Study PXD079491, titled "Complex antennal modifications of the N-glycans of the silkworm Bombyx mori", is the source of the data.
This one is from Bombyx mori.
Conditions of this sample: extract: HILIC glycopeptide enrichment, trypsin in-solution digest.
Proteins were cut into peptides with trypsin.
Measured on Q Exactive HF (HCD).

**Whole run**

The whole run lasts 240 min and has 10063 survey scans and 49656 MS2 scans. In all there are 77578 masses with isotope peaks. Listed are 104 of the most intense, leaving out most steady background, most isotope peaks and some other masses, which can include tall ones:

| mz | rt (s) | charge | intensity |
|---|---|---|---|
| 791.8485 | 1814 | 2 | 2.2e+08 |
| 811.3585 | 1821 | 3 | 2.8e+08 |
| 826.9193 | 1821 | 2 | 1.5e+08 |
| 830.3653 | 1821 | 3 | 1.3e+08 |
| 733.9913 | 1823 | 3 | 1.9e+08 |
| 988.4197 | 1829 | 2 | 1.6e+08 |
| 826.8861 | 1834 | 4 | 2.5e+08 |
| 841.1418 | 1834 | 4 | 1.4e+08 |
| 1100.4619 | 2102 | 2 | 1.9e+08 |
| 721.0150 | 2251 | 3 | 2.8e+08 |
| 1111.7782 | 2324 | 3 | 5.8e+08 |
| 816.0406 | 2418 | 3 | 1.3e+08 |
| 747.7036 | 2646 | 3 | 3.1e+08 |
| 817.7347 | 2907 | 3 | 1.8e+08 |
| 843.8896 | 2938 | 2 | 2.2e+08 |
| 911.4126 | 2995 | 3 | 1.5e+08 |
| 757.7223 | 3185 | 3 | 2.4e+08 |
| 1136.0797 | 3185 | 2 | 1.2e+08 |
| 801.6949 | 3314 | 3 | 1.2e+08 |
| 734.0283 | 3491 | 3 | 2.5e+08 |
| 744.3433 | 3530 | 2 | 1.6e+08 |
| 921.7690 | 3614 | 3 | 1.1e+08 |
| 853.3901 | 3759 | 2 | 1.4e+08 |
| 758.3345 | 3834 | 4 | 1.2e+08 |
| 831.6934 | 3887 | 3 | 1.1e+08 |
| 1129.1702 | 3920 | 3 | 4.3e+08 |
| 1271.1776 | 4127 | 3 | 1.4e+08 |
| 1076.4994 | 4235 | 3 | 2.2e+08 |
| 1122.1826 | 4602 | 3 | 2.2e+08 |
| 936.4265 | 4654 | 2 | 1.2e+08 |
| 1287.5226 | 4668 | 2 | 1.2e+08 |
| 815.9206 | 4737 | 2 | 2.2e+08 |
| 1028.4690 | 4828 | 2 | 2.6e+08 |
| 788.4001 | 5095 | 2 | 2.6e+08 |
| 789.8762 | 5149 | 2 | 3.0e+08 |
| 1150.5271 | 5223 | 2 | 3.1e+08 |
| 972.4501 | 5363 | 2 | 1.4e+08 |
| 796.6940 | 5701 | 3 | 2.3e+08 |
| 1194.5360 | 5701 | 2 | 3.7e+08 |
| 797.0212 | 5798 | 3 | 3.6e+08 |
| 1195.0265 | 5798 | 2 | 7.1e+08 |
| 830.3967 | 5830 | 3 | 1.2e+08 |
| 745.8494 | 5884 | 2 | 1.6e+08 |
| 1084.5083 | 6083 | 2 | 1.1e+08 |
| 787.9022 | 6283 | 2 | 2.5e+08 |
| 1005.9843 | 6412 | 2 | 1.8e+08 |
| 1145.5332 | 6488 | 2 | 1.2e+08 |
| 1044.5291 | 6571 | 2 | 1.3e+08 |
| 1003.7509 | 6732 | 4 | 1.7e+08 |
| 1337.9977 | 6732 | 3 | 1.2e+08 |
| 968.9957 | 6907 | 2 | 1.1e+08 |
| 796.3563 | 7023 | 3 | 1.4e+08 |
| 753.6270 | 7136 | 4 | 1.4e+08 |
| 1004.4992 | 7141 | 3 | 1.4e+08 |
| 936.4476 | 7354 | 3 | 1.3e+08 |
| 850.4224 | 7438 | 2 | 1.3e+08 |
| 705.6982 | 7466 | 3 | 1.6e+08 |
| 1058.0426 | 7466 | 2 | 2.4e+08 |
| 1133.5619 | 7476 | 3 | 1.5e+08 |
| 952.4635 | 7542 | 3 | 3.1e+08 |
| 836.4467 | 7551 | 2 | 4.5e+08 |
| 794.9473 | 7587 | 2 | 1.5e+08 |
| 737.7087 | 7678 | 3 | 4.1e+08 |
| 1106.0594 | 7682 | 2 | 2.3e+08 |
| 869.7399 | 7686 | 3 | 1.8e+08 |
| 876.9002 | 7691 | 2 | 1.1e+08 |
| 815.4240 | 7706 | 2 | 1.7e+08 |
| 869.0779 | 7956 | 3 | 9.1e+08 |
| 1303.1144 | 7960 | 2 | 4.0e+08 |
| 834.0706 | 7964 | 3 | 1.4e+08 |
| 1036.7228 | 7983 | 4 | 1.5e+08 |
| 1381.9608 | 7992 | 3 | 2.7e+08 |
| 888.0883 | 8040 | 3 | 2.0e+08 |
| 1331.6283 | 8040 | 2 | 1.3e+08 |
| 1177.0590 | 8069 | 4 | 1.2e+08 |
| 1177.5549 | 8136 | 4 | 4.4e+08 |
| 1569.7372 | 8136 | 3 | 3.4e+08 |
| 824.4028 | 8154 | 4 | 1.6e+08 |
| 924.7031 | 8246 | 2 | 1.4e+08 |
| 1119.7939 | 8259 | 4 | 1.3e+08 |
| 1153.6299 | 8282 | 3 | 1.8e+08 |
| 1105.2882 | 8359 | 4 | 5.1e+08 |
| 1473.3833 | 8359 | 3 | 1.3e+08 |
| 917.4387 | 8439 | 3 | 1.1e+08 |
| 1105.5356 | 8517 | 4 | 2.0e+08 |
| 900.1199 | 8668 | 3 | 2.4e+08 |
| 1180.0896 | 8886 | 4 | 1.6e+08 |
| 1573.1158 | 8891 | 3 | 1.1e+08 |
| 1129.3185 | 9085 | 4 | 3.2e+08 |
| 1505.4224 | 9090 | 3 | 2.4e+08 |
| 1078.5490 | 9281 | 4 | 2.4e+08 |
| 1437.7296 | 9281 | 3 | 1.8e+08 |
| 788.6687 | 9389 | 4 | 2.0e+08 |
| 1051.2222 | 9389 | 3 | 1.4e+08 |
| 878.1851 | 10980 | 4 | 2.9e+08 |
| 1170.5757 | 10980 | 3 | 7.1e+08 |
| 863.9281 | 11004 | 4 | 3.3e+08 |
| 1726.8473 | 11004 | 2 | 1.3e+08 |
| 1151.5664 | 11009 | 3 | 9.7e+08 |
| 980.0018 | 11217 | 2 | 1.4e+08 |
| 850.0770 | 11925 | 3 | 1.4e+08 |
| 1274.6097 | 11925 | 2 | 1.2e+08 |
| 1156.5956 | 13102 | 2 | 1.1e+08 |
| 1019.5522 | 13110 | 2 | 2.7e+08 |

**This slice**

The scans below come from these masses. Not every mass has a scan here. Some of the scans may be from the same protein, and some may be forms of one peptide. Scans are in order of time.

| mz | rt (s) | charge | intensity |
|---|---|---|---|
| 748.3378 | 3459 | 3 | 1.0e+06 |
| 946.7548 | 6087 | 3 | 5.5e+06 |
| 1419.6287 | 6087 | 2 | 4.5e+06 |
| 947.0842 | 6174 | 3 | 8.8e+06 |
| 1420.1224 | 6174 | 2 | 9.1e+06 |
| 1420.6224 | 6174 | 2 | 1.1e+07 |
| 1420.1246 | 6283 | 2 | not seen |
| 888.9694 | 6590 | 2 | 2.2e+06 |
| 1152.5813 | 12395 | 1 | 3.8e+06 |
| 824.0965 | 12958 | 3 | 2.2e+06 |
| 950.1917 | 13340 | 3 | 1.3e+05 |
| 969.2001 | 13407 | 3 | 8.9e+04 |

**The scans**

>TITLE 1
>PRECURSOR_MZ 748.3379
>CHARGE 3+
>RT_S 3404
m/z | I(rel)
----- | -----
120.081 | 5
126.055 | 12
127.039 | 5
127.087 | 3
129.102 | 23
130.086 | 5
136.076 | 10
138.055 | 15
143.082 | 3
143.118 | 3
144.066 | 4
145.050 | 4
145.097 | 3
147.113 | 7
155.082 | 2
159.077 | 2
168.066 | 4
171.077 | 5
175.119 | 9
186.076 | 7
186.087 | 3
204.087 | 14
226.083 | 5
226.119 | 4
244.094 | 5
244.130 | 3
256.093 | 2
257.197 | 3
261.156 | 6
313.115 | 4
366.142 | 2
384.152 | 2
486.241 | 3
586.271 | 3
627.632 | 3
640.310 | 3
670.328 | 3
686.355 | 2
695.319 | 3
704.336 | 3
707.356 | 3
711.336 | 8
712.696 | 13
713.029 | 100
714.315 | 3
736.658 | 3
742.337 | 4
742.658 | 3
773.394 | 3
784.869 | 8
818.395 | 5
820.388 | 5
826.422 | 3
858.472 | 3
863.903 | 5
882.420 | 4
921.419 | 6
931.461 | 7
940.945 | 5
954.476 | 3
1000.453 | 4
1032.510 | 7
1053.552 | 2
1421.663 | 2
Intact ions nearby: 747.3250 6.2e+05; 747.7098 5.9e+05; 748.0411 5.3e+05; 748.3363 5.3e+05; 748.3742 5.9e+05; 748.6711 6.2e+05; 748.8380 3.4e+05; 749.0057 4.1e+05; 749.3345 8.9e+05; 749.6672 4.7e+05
Shortlist: {"ENSADSAFGSSSATGTSTVSHSR": "very strong"}
What each peak is:
mz,ion
175.119,y1+
784.869,y16++
711.336,y15++
1032.510,y10+
931.461,y9+
921.419,y19++
120.081,Imm-F
244.094,b2+
863.903,y18++
226.083,b2-H2O+
820.388,y17++
1000.453,y21++
313.115,b3-H2O+
773.394,y7+
742.658,precursor-NH3+++
486.241,y4+
384.152,b4-H2O+
1421.663,y15+
686.355,y6+

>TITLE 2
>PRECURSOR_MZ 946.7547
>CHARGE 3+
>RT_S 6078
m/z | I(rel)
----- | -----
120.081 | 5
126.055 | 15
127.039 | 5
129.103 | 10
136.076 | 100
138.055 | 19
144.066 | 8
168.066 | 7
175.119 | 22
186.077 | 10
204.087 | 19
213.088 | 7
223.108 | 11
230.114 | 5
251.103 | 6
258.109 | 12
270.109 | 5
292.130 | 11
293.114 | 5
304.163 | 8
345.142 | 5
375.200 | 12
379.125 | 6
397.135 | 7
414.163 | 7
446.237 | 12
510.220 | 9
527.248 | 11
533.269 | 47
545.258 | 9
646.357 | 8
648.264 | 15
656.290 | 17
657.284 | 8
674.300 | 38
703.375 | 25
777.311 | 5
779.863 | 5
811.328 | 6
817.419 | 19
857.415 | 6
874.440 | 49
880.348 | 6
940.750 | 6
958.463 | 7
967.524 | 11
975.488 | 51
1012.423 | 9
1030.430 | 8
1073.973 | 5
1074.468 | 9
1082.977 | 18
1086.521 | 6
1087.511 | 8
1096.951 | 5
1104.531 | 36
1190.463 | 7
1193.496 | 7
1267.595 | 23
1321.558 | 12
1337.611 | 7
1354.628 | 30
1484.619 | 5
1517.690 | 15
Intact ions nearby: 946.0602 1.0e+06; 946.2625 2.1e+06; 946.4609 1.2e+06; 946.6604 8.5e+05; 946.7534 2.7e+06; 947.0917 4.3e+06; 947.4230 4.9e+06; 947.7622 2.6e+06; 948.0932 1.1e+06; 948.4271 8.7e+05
Shortlist: {"QESSIEPDGSYQYSYETGNGISAAER": "very strong"}
What each peak is:
mz,ion
136.076,Imm-Y
975.488,y10+
874.440,y9+
533.269,y5+
674.300,b6+
1104.531,y11+
1354.628,y13+
703.375,y7+
1267.595,y12+
175.119,y1+
817.419,y8+
1082.977,y20++
656.290,b6-H2O+
648.264,int. PDGSYQ
1517.690,y14+
258.109,b2+
375.200,y3+
1321.558,b12+
446.237,y4+
527.248,b5-H2O+
223.108,int. SY-CO
292.130,int. YQ
545.258,b5+
1074.468,y20-NH3++
1012.423,b10-H2O+
646.357,y6+
1030.430,b10+
304.163,y2+
1087.511,y11-NH3+
1337.611,y13-NH3+
213.088,int. PD
1193.496,b11+
414.163,b4-H2O+
958.463,y10-NH3+
251.103,int. SY
1086.521,y11-H2O+
940.750,precursor-H2O+++
857.415,y9-NH3+
293.114,int. YE
1073.973,y20-H2O++
270.109,int. PDG
230.114,a2+
1484.619,b13+
345.142,b3+

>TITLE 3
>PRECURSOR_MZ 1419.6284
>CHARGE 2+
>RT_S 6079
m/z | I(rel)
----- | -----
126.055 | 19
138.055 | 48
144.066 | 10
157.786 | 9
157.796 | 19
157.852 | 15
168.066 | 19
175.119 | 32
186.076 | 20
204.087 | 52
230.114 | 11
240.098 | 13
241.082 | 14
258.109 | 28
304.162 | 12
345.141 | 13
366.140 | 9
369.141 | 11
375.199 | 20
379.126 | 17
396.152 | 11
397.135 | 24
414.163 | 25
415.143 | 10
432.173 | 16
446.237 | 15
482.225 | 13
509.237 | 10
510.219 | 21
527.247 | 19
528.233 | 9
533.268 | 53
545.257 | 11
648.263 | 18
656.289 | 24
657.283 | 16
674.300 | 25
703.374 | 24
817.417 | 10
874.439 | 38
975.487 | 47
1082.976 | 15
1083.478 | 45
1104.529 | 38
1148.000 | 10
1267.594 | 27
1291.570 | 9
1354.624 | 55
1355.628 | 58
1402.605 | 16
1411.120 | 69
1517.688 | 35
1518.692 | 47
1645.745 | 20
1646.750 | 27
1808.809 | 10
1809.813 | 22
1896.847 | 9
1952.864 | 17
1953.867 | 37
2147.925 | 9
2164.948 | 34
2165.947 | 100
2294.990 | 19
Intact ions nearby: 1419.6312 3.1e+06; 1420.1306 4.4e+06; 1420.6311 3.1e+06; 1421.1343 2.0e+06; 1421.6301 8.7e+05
Same neutral mass as scan 2, at another charge and at about the same time. Recurring here: that scan's y8+, y9+, y10+, y11+, y12+, y13+, y14+ and y20++.
Shortlist: {"QESSIEPDGSYQYSYETGNGISAAER": "very strong"}
What each peak is:
mz,ion
1411.120,precursor-NH3++
1355.628,y13+ iso1
1354.624,y13+
533.268,y5+
975.487,y10+
1518.692,y14+ iso1
874.439,y9+
1104.529,y11+
1953.867,y18+ iso1
1517.688,y14+
2164.948,y20+
175.119,y1+
258.109,b2+
1646.750,y15+ iso1
1267.594,y12+
674.300,b6+
414.163,b4-H2O+
703.374,y7+
656.289,b6-H2O+
1809.813,y16+ iso1
1645.745,y15+
375.199,y3+
527.247,b5-H2O+
648.263,int. PDGSYQ
1952.864,y18+
432.173,b4+
1082.976,y20++
446.237,y4+
241.082,b2-NH3+
240.098,b2-H2O+
345.141,b3+
304.162,y2+
545.257,b5+
230.114,a2+
415.143,b4-NH3+
1808.809,y16+
817.417,y8+
528.233,b5-NH3+
2147.925,y20-NH3+

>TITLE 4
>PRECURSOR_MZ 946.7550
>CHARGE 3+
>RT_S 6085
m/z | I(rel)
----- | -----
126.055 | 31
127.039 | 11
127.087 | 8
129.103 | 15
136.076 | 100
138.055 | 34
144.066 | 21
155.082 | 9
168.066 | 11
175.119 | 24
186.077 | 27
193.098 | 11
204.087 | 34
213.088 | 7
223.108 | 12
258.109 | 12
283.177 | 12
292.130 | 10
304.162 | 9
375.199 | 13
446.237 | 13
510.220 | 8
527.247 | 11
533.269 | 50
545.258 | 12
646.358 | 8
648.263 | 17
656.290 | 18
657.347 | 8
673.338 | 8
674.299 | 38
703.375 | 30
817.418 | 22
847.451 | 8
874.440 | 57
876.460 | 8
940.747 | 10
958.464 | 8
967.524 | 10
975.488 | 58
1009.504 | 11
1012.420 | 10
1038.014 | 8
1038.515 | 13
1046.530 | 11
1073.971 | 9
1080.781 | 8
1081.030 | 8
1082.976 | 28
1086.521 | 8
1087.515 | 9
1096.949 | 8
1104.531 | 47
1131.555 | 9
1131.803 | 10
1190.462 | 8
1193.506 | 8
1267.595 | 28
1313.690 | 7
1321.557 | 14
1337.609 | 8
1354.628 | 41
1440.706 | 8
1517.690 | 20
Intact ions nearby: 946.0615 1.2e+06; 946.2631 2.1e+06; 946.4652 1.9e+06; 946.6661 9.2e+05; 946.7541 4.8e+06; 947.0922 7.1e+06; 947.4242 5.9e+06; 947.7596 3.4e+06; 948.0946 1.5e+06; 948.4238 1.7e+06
The same precursor as scan 2 and at about the same time. Recurring here: scan 2's y8+, y9+, y10+, y11+, y12+, y13+, y14+ and y20++.
Shortlist: {"QESSIEPDGSYQYSYETGNGISAAER": "very strong"}
What each peak is:
mz,ion
136.076,Imm-Y
975.488,y10+
874.440,y9+
533.269,y5+
1104.531,y11+
1354.628,y13+
674.299,b6+
703.375,y7+
1082.976,y20++
1267.595,y12+
175.119,y1+
817.418,y8+
1517.690,y14+
656.290,b6-H2O+
648.263,int. PDGSYQ
1321.557,b12+
446.237,y4+
375.199,y3+
545.258,b5+
258.109,b2+
527.247,b5-H2O+
940.747,precursor-H2O+++
1012.420,b10-H2O+
292.130,int. YQ
1087.515,y11-H2O+ iso1
304.162,y2+
1073.971,y20-H2O++
958.464,y10-NH3+
1086.521,y11-H2O+
646.358,y6+
1337.609,y13-NH3+
1193.506,b11+
213.088,int. PD

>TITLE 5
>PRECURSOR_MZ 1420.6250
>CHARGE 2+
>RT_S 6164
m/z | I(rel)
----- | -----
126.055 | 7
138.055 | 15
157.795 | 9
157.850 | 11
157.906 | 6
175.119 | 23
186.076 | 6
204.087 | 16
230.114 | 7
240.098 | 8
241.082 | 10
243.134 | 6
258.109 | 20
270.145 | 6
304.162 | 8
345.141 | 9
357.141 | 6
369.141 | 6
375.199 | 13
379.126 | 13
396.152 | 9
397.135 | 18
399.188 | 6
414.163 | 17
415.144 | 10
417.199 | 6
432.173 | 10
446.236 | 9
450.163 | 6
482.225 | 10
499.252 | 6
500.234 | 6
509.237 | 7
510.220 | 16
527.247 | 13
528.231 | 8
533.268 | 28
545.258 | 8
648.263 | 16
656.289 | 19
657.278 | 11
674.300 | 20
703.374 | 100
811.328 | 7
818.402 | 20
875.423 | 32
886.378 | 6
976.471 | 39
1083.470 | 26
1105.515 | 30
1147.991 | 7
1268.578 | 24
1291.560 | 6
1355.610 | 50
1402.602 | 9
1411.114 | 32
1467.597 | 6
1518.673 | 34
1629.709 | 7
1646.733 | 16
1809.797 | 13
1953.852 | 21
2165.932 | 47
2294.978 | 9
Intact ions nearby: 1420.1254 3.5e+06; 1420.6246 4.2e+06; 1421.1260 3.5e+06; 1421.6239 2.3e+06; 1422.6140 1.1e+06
Shortlist: {"QESSIEPDGSYQYSYETGN[+0.9840]GISAAER with an M+1 precursor": "strong"}
What each peak is:
mz,ion
703.374,y7+
1355.610,y13+
2165.932,y20+
976.471,y10+
1518.673,y14+
875.423,y9+
1411.114,precursor-H2O++
1105.515,y11+
533.268,y5+
1083.470,y20++
1268.578,y12+
175.119,y1+
1953.852,y18+
818.402,y8+
674.300,b6+
258.109,b2+
656.289,b6-H2O+
414.163,b4-H2O+
1646.733,y15+
648.263,int. PDGSYQ
527.247,b5-H2O+
1809.797,y16+
375.199,y3+
657.278,b6-NH3+
432.173,b4+
241.082,b2-NH3+
415.144,b4-NH3+
2294.978,y21+
345.141,b3+
446.236,y4+
304.162,y2+
240.098,b2-H2O+
545.258,b5+
528.231,b5-NH3+
1147.991,y21++
1629.709,y15-NH3+
230.114,a2+
357.141,int. PDGS
1467.597,b13-NH3+
1291.560,y24++
886.378,b8+
417.199,int. ESSI
243.134,int. IE

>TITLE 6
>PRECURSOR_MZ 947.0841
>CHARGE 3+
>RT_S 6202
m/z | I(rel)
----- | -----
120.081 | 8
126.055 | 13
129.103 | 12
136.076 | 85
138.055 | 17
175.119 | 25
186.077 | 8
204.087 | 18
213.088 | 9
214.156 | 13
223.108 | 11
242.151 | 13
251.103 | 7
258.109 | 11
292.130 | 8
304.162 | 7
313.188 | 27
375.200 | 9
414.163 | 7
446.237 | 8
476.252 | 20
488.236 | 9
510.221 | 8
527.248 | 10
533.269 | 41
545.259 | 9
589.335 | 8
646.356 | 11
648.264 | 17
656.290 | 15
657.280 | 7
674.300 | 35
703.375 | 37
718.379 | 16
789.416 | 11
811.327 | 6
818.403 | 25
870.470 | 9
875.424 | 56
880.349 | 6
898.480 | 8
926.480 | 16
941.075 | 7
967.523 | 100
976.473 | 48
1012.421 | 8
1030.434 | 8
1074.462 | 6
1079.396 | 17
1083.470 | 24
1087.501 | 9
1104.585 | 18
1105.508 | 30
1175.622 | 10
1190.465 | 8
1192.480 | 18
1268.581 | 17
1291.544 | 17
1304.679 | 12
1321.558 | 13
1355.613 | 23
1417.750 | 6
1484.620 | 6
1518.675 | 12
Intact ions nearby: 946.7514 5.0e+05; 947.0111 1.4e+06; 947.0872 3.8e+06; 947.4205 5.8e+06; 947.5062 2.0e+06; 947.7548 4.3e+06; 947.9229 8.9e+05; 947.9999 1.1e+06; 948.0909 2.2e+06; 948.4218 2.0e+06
Against scan 4, the neutral mass is about 0.99 Da heavier. Recurring here: scan 4's b12+, y1+, y2+, y3+, y4+, y5+, y6+ and y7+. Moved by the same mass: that scan's y8+ to 818.403, y9+ to 875.424, y10+ to 976.473, y11+ to 1105.508, y12+ to 1268.581.
Shortlist: {"QESSIEPDGSYQYSYETGN[+0.9840]GISAAER": "very strong"}
What each peak is:
mz,ion
136.076,Imm-Y
875.424,y9+
976.473,y10+
533.269,y5+
703.375,y7+
674.300,b6+
1105.508,y11+
818.403,y8+
175.119,y1+
1083.470,y20++
1355.613,y13+
1268.581,y12+
648.264,int. PDGSYQ
656.290,b6-H2O+
1321.558,b12+
1518.675,y14+
258.109,b2+
646.356,y6+
223.108,int. SY-CO
527.248,b5-H2O+
375.200,y3+
545.259,b5+
213.088,int. PD
1087.501,y11-H2O+
446.237,y4+
292.130,int. YQ
1030.434,b10+
1012.421,b10-H2O+
941.075,precursor-H2O+++
304.162,y2+
657.280,b6-NH3+
251.103,int. SY
414.163,b4-H2O+
1074.462,y20-H2O++
1484.620,b13+

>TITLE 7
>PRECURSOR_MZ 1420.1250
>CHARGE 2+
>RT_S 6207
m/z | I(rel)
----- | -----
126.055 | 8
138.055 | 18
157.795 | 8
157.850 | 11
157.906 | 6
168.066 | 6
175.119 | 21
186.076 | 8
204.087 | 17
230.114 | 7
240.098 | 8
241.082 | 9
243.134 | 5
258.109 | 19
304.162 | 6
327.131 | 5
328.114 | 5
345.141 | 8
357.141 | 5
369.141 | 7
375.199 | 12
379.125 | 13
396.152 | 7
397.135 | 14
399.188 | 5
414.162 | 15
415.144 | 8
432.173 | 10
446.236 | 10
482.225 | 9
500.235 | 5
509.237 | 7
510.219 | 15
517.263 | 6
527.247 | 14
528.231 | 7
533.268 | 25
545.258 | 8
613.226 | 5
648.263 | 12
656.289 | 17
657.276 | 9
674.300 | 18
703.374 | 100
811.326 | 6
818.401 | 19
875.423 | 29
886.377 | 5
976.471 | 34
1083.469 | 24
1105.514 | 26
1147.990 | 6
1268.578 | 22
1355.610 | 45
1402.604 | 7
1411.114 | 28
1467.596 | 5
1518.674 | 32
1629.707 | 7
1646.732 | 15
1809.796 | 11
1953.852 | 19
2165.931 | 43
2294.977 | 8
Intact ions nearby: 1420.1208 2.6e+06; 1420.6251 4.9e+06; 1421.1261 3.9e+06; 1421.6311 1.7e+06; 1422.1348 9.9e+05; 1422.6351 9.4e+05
Same neutral mass as scan 6, at another charge and at about the same time. The peaks in common include scan 6's y8+, y9+, y10+, y11+, y12+, y13+, y14+ and y20++.
Shortlist: {"QESSIEPDGSYQYSYETGN[+0.9840]GISAAER": "very strong"}
What each peak is:
mz,ion
703.374,y7+
1355.610,y13+
2165.931,y20+
976.471,y10+
1518.674,y14+
875.423,y9+
1411.114,precursor-H2O++
1105.514,y11+
533.268,y5+
1083.469,y20++
1268.578,y12+
175.119,y1+
818.401,y8+
258.109,b2+
1953.852,y18+
674.300,b6+
656.289,b6-H2O+
414.162,b4-H2O+
1646.732,y15+
527.247,b5-H2O+
648.263,int. PDGSYQ
375.199,y3+
1809.796,y16+
432.173,b4+
446.236,y4+
657.276,b6-NH3+
241.082,b2-NH3+
240.098,b2-H2O+
545.258,b5+
345.141,b3+
2294.977,y21+
415.144,b4-NH3+
528.231,b5-NH3+
230.114,a2+
1629.707,y15-NH3+
304.162,y2+
1147.990,y21++
517.263,a5+
1467.596,b13-NH3+
357.141,int. PDGS
886.377,b8+
243.134,int. IE
328.114,b3-NH3+
327.131,b3-H2O+

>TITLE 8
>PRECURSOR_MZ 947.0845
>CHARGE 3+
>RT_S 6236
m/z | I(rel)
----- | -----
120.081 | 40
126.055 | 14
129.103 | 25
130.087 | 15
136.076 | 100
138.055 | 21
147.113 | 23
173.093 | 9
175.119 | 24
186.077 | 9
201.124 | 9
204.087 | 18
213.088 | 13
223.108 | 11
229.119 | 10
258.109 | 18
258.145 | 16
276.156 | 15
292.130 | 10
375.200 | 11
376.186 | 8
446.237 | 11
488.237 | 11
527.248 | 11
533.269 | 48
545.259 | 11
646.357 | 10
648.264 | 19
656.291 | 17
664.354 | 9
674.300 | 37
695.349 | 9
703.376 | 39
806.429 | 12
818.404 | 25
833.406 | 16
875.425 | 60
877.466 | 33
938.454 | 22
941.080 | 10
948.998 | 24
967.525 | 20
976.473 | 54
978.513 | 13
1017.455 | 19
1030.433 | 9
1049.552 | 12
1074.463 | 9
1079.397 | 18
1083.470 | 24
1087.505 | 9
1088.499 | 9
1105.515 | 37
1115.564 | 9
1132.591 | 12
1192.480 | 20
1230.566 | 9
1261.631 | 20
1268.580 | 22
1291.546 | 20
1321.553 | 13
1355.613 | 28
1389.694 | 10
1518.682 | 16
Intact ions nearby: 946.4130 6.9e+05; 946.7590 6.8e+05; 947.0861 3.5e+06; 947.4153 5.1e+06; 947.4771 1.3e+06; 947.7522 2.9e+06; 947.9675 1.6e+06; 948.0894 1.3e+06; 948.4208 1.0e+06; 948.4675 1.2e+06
The same precursor as scan 6. Recurring here: scan 6's y8+, y9+, y10+, y11+, y12+, y13+, y14+ and y20++.
Shortlist: {"QESSIEPDGSYQYSYETGN[+0.9840]GISAAER": "very strong"}
What each peak is:
mz,ion
136.076,Imm-Y
875.425,y9+
976.473,y10+
533.269,y5+
703.376,y7+
1105.515,y11+
674.300,b6+
1355.613,y13+
818.404,y8+
1083.470,y20++
175.119,y1+
1268.580,y12+
648.264,int. PDGSYQ
258.109,b2+
656.291,b6-H2O+
258.145,int. GIS
1518.682,y14+
213.088,int. PD
1321.553,b12+
545.259,b5+
527.248,b5-H2O+
375.200,y3+
446.237,y4+
941.080,precursor-H2O+++
292.130,int. YQ
646.357,y6+
1088.499,y11-NH3+
201.124,int. SI
1030.433,b10+
1074.463,y20-H2O++
1087.505,y11-H2O+

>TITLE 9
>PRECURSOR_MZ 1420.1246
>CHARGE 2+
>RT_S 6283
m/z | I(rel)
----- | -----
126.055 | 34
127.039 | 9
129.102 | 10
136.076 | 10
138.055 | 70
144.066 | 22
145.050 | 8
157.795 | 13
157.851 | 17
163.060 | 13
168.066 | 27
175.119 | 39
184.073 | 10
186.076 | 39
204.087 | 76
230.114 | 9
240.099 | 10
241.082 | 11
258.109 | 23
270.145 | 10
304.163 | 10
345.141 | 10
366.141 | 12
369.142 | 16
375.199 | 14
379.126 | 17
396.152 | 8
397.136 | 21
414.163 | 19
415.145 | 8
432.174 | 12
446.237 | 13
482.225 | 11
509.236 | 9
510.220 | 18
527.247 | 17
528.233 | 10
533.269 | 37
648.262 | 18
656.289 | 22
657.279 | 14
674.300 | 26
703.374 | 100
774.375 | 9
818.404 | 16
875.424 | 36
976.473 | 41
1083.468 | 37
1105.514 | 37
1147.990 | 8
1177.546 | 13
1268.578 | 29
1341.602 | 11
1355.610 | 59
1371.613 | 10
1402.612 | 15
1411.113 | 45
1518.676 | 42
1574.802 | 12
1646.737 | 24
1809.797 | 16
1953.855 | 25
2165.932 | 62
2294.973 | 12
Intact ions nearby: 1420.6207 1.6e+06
Same precursor as scan 7. Shared peaks include that scan's y14+, y15+, y16+, y18+, y20+, y20++, y21+ and y21++.
Shortlist: {"QESSIEPDGSYQYSYETGN[+0.9840]GISAAER": "very strong"}
What each peak is:
mz,ion
703.374,y7+
2165.932,y20+
1355.610,y13+
1411.113,precursor-H2O++
1518.676,y14+
976.473,y10+
175.119,y1+
533.269,y5+
1105.514,y11+
1083.468,y20++
875.424,y9+
1268.578,y12+
674.300,b6+
1953.855,y18+
1646.737,y15+
258.109,b2+
656.289,b6-H2O+
414.163,b4-H2O+
648.262,int. PDGSYQ
527.247,b5-H2O+
818.404,y8+
1809.797,y16+
375.199,y3+
657.279,b6-NH3+
446.237,y4+
432.174,b4+
2294.973,y21+
241.082,b2-NH3+
345.141,b3+
304.163,y2+
240.099,b2-H2O+
136.076,Imm-Y
528.233,b5-NH3+
230.114,a2+
1147.990,y21++
415.145,b4-NH3+

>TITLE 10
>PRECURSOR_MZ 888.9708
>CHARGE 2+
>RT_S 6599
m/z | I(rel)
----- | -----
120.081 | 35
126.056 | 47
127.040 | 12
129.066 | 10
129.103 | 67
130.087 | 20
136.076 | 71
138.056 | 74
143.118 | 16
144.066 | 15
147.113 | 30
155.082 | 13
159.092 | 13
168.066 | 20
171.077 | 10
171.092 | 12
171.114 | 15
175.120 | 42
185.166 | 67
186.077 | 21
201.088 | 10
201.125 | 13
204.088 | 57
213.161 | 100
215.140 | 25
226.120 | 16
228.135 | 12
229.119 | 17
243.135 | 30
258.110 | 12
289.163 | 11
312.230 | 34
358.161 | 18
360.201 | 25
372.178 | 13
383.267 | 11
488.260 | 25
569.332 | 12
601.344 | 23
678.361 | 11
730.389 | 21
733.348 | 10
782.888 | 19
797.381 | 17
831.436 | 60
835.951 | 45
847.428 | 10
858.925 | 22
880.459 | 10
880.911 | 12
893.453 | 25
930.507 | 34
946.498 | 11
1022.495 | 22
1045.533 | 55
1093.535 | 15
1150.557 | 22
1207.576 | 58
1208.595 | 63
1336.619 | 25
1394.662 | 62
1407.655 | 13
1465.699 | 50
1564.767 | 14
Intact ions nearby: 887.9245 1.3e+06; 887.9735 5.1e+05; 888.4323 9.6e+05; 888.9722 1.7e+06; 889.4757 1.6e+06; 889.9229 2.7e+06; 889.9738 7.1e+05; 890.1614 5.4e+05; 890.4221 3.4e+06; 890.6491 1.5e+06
Shortlist: {"VLVAGEYDVTEIQGQR": "very strong"}
What each peak is:
mz,ion
213.161,b2+
136.076,Imm-Y
185.166,a2+
1208.595,y10+
1394.662,y12+
831.436,y7+
1045.533,y9+
1465.699,y13+
175.120,y1+
312.230,b3+
930.507,y8+
243.135,int. EI
488.260,y4+
360.201,y3+
215.140,int. EI-CO
601.344,y5+
730.389,y6+
782.888,y14++
143.118,int. VA-CO
171.114,int. VA
1564.767,y14+
201.125,int. VT
569.332,b6+
258.110,int. AGE
228.135,int. VAG
946.498,b9+
383.267,b4+
733.348,y13++
880.459,precursor-NH3++
847.428,b8+
129.066,int. AG

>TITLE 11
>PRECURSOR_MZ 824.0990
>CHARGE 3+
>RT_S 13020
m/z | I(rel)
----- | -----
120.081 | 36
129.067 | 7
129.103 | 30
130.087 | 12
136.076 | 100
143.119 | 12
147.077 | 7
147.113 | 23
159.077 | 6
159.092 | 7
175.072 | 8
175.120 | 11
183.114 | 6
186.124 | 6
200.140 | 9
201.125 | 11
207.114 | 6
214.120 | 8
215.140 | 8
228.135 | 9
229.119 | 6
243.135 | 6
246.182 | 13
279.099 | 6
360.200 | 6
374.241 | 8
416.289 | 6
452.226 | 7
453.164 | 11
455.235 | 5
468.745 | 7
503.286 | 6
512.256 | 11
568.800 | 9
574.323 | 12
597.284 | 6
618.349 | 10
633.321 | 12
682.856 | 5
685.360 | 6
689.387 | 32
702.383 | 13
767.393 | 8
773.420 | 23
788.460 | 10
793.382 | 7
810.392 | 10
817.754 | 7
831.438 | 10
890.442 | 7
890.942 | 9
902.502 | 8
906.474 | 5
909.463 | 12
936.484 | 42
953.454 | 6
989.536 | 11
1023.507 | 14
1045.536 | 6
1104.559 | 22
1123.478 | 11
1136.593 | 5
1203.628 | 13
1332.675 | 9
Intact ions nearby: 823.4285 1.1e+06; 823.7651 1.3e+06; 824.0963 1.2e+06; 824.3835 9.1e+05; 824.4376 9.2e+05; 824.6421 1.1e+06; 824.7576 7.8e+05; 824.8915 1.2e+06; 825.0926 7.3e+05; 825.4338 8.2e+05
Compared with scan 10, the neutral mass is about 693.35 Da heavier. Shared peaks include that scan's y1+, y3+, y7+ and y9+.
Shortlist: {"EELHANVLVAGEYDVTEIQGQR": "strong"}
What each peak is:
mz,ion
136.076,Imm-Y
175.120,y1+
831.438,y7+
793.382,b7+
360.200,y3+
1045.536,y9+
906.474,b8+
Probably co-isolated: LNHSPFNVNIEVDSNVASDAVVK [z=3] - y1+ 147.113, b2+ 228.135, y2+ 246.182, y4+ 416.289, b4+ 452.226, y6+ 618.349, y7+ 689.387, y8+ 788.460, b7+ 810.392, y9+ 902.502, b8+ 909.463, y10+ 989.536, b9+ 1023.507, y11+ 1104.559, b10+ 1136.593, y12+ 1203.628, y13+ 1332.675

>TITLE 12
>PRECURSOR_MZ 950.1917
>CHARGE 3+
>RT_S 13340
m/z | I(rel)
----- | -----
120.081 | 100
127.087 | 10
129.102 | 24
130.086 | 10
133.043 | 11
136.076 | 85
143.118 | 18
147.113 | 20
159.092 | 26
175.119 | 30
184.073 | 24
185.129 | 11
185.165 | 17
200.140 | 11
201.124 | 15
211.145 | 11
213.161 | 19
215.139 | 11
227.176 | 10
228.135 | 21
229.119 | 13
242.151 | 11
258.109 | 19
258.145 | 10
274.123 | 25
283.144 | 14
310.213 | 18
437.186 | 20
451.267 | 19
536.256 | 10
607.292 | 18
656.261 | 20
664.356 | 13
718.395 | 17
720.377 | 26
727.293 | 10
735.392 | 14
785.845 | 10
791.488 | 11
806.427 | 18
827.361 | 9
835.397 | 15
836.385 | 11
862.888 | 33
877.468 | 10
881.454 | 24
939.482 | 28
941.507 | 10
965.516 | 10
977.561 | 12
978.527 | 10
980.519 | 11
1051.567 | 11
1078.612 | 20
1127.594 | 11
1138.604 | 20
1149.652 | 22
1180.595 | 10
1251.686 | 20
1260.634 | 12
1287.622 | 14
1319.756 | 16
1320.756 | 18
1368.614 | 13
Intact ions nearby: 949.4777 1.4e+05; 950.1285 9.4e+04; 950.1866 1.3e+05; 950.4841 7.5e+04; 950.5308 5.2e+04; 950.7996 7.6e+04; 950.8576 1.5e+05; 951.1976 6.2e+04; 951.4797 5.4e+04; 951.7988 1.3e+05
Shortlist: {"VLFFSIFSMAC[+57.0215]LLGLATWQVLYLR": "strong"}
What each peak is:
mz,ion
120.081,Imm-F
136.076,Imm-Y
175.119,y1+
159.092,Imm-W
1149.652,y9+
437.186,int. FSMA
1078.612,y8+
213.161,b2+
451.267,y3+
1320.756,y11+ iso1
185.165,a2+
1319.756,y11+
977.561,y7+
133.043,Imm-C(cam)
791.488,y6+
242.151,int. GLA
941.507,b8+

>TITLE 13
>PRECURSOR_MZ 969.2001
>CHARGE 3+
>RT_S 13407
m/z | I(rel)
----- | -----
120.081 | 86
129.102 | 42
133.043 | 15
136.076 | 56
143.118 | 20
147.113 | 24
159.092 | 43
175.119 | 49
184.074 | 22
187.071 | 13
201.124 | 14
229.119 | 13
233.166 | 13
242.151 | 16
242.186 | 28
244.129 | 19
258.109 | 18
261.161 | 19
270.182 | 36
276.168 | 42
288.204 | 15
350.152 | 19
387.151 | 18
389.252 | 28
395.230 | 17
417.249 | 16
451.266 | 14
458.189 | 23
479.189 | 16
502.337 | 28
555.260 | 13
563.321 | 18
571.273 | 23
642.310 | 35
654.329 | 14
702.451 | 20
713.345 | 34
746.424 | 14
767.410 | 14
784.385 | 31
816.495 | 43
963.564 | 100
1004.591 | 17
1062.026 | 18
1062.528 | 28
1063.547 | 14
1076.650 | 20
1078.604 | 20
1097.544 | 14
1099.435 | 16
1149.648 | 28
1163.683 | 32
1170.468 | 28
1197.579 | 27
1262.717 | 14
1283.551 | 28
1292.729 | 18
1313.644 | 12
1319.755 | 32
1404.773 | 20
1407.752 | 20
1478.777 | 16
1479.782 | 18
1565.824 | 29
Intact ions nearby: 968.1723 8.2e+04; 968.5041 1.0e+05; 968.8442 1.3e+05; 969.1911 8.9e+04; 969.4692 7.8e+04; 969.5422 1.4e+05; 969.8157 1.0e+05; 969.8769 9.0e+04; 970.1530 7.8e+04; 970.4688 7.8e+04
Shortlist: {"[+57.0215]-VLFFSIFSMAC[+57.0215]LLGLATWQVLYLR": "weak"}
What each peak is:
mz,ion
120.081,Imm-F
136.076,Imm-Y
175.119,y1+
159.092,Imm-W
129.102,a1+
270.182,b2+
1319.755,y11+
389.252,a3+
1149.648,y9+
242.186,a2+
1078.604,y8+
242.151,int. GLA
417.249,b3+
288.204,y2+
133.043,Imm-C(cam)
746.424,b6-H2O+
451.266,y3+
1262.717,y10+

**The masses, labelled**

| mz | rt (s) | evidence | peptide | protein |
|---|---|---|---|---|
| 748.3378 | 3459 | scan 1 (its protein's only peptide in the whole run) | ENSADSAFGSSSATGTSTVSHSR | YKI3 (W6FJ11) (rests on one peptide) |
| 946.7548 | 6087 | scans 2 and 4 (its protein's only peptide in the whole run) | QESSIEPDGSYQYSYETGNGISAAER | BmorCPR43 (rests on one peptide) |
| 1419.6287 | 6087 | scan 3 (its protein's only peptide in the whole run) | QESSIEPDGSYQYSYETGNGISAAER | BmorCPR43 (rests on one peptide) |
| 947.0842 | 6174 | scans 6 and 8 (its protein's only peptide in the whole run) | QESSIEPDGSYQYSYETGN[+0.9840]GISAAER | BmorCPR43 (rests on one peptide) |
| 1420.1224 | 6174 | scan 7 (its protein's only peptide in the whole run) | QESSIEPDGSYQYSYETGN[+0.9840]GISAAER | BmorCPR43 (rests on one peptide) |
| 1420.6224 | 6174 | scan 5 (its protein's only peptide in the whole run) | QESSIEPDGSYQYSYETGN[+0.9840]GISAAER with an M+1 precursor | BmorCPR43 (rests on one peptide) |
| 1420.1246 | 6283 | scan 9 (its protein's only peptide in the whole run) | QESSIEPDGSYQYSYETGN[+0.9840]GISAAER | BmorCPR43 (rests on one peptide) |
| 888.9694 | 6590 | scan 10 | VLVAGEYDVTEIQGQR | Transmembrane trafficking protein (Q1HQA9) |
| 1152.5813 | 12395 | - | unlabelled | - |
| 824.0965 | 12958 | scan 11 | EELHANVLVAGEYDVTEIQGQR | Transmembrane trafficking protein (Q1HQA9) |
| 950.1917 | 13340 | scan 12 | VLFFSIFSMAC[+57.0215]LLGLATWQVLYLR | Transmembrane trafficking protein (Q1HQA9) |
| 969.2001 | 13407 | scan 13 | [+57.0215]-VLFFSIFSMAC[+57.0215]LLGLATWQVLYLR (only a guess) | Transmembrane trafficking protein (Q1HQA9), if the peptide is right |

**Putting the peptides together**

- Scans 10, 11 and 12: 3 peptides of Transmembrane trafficking protein (Q1HQA9). These scans cover residues 34-55 and 172-195 of its 205 residues. Scan 13 may belong here too.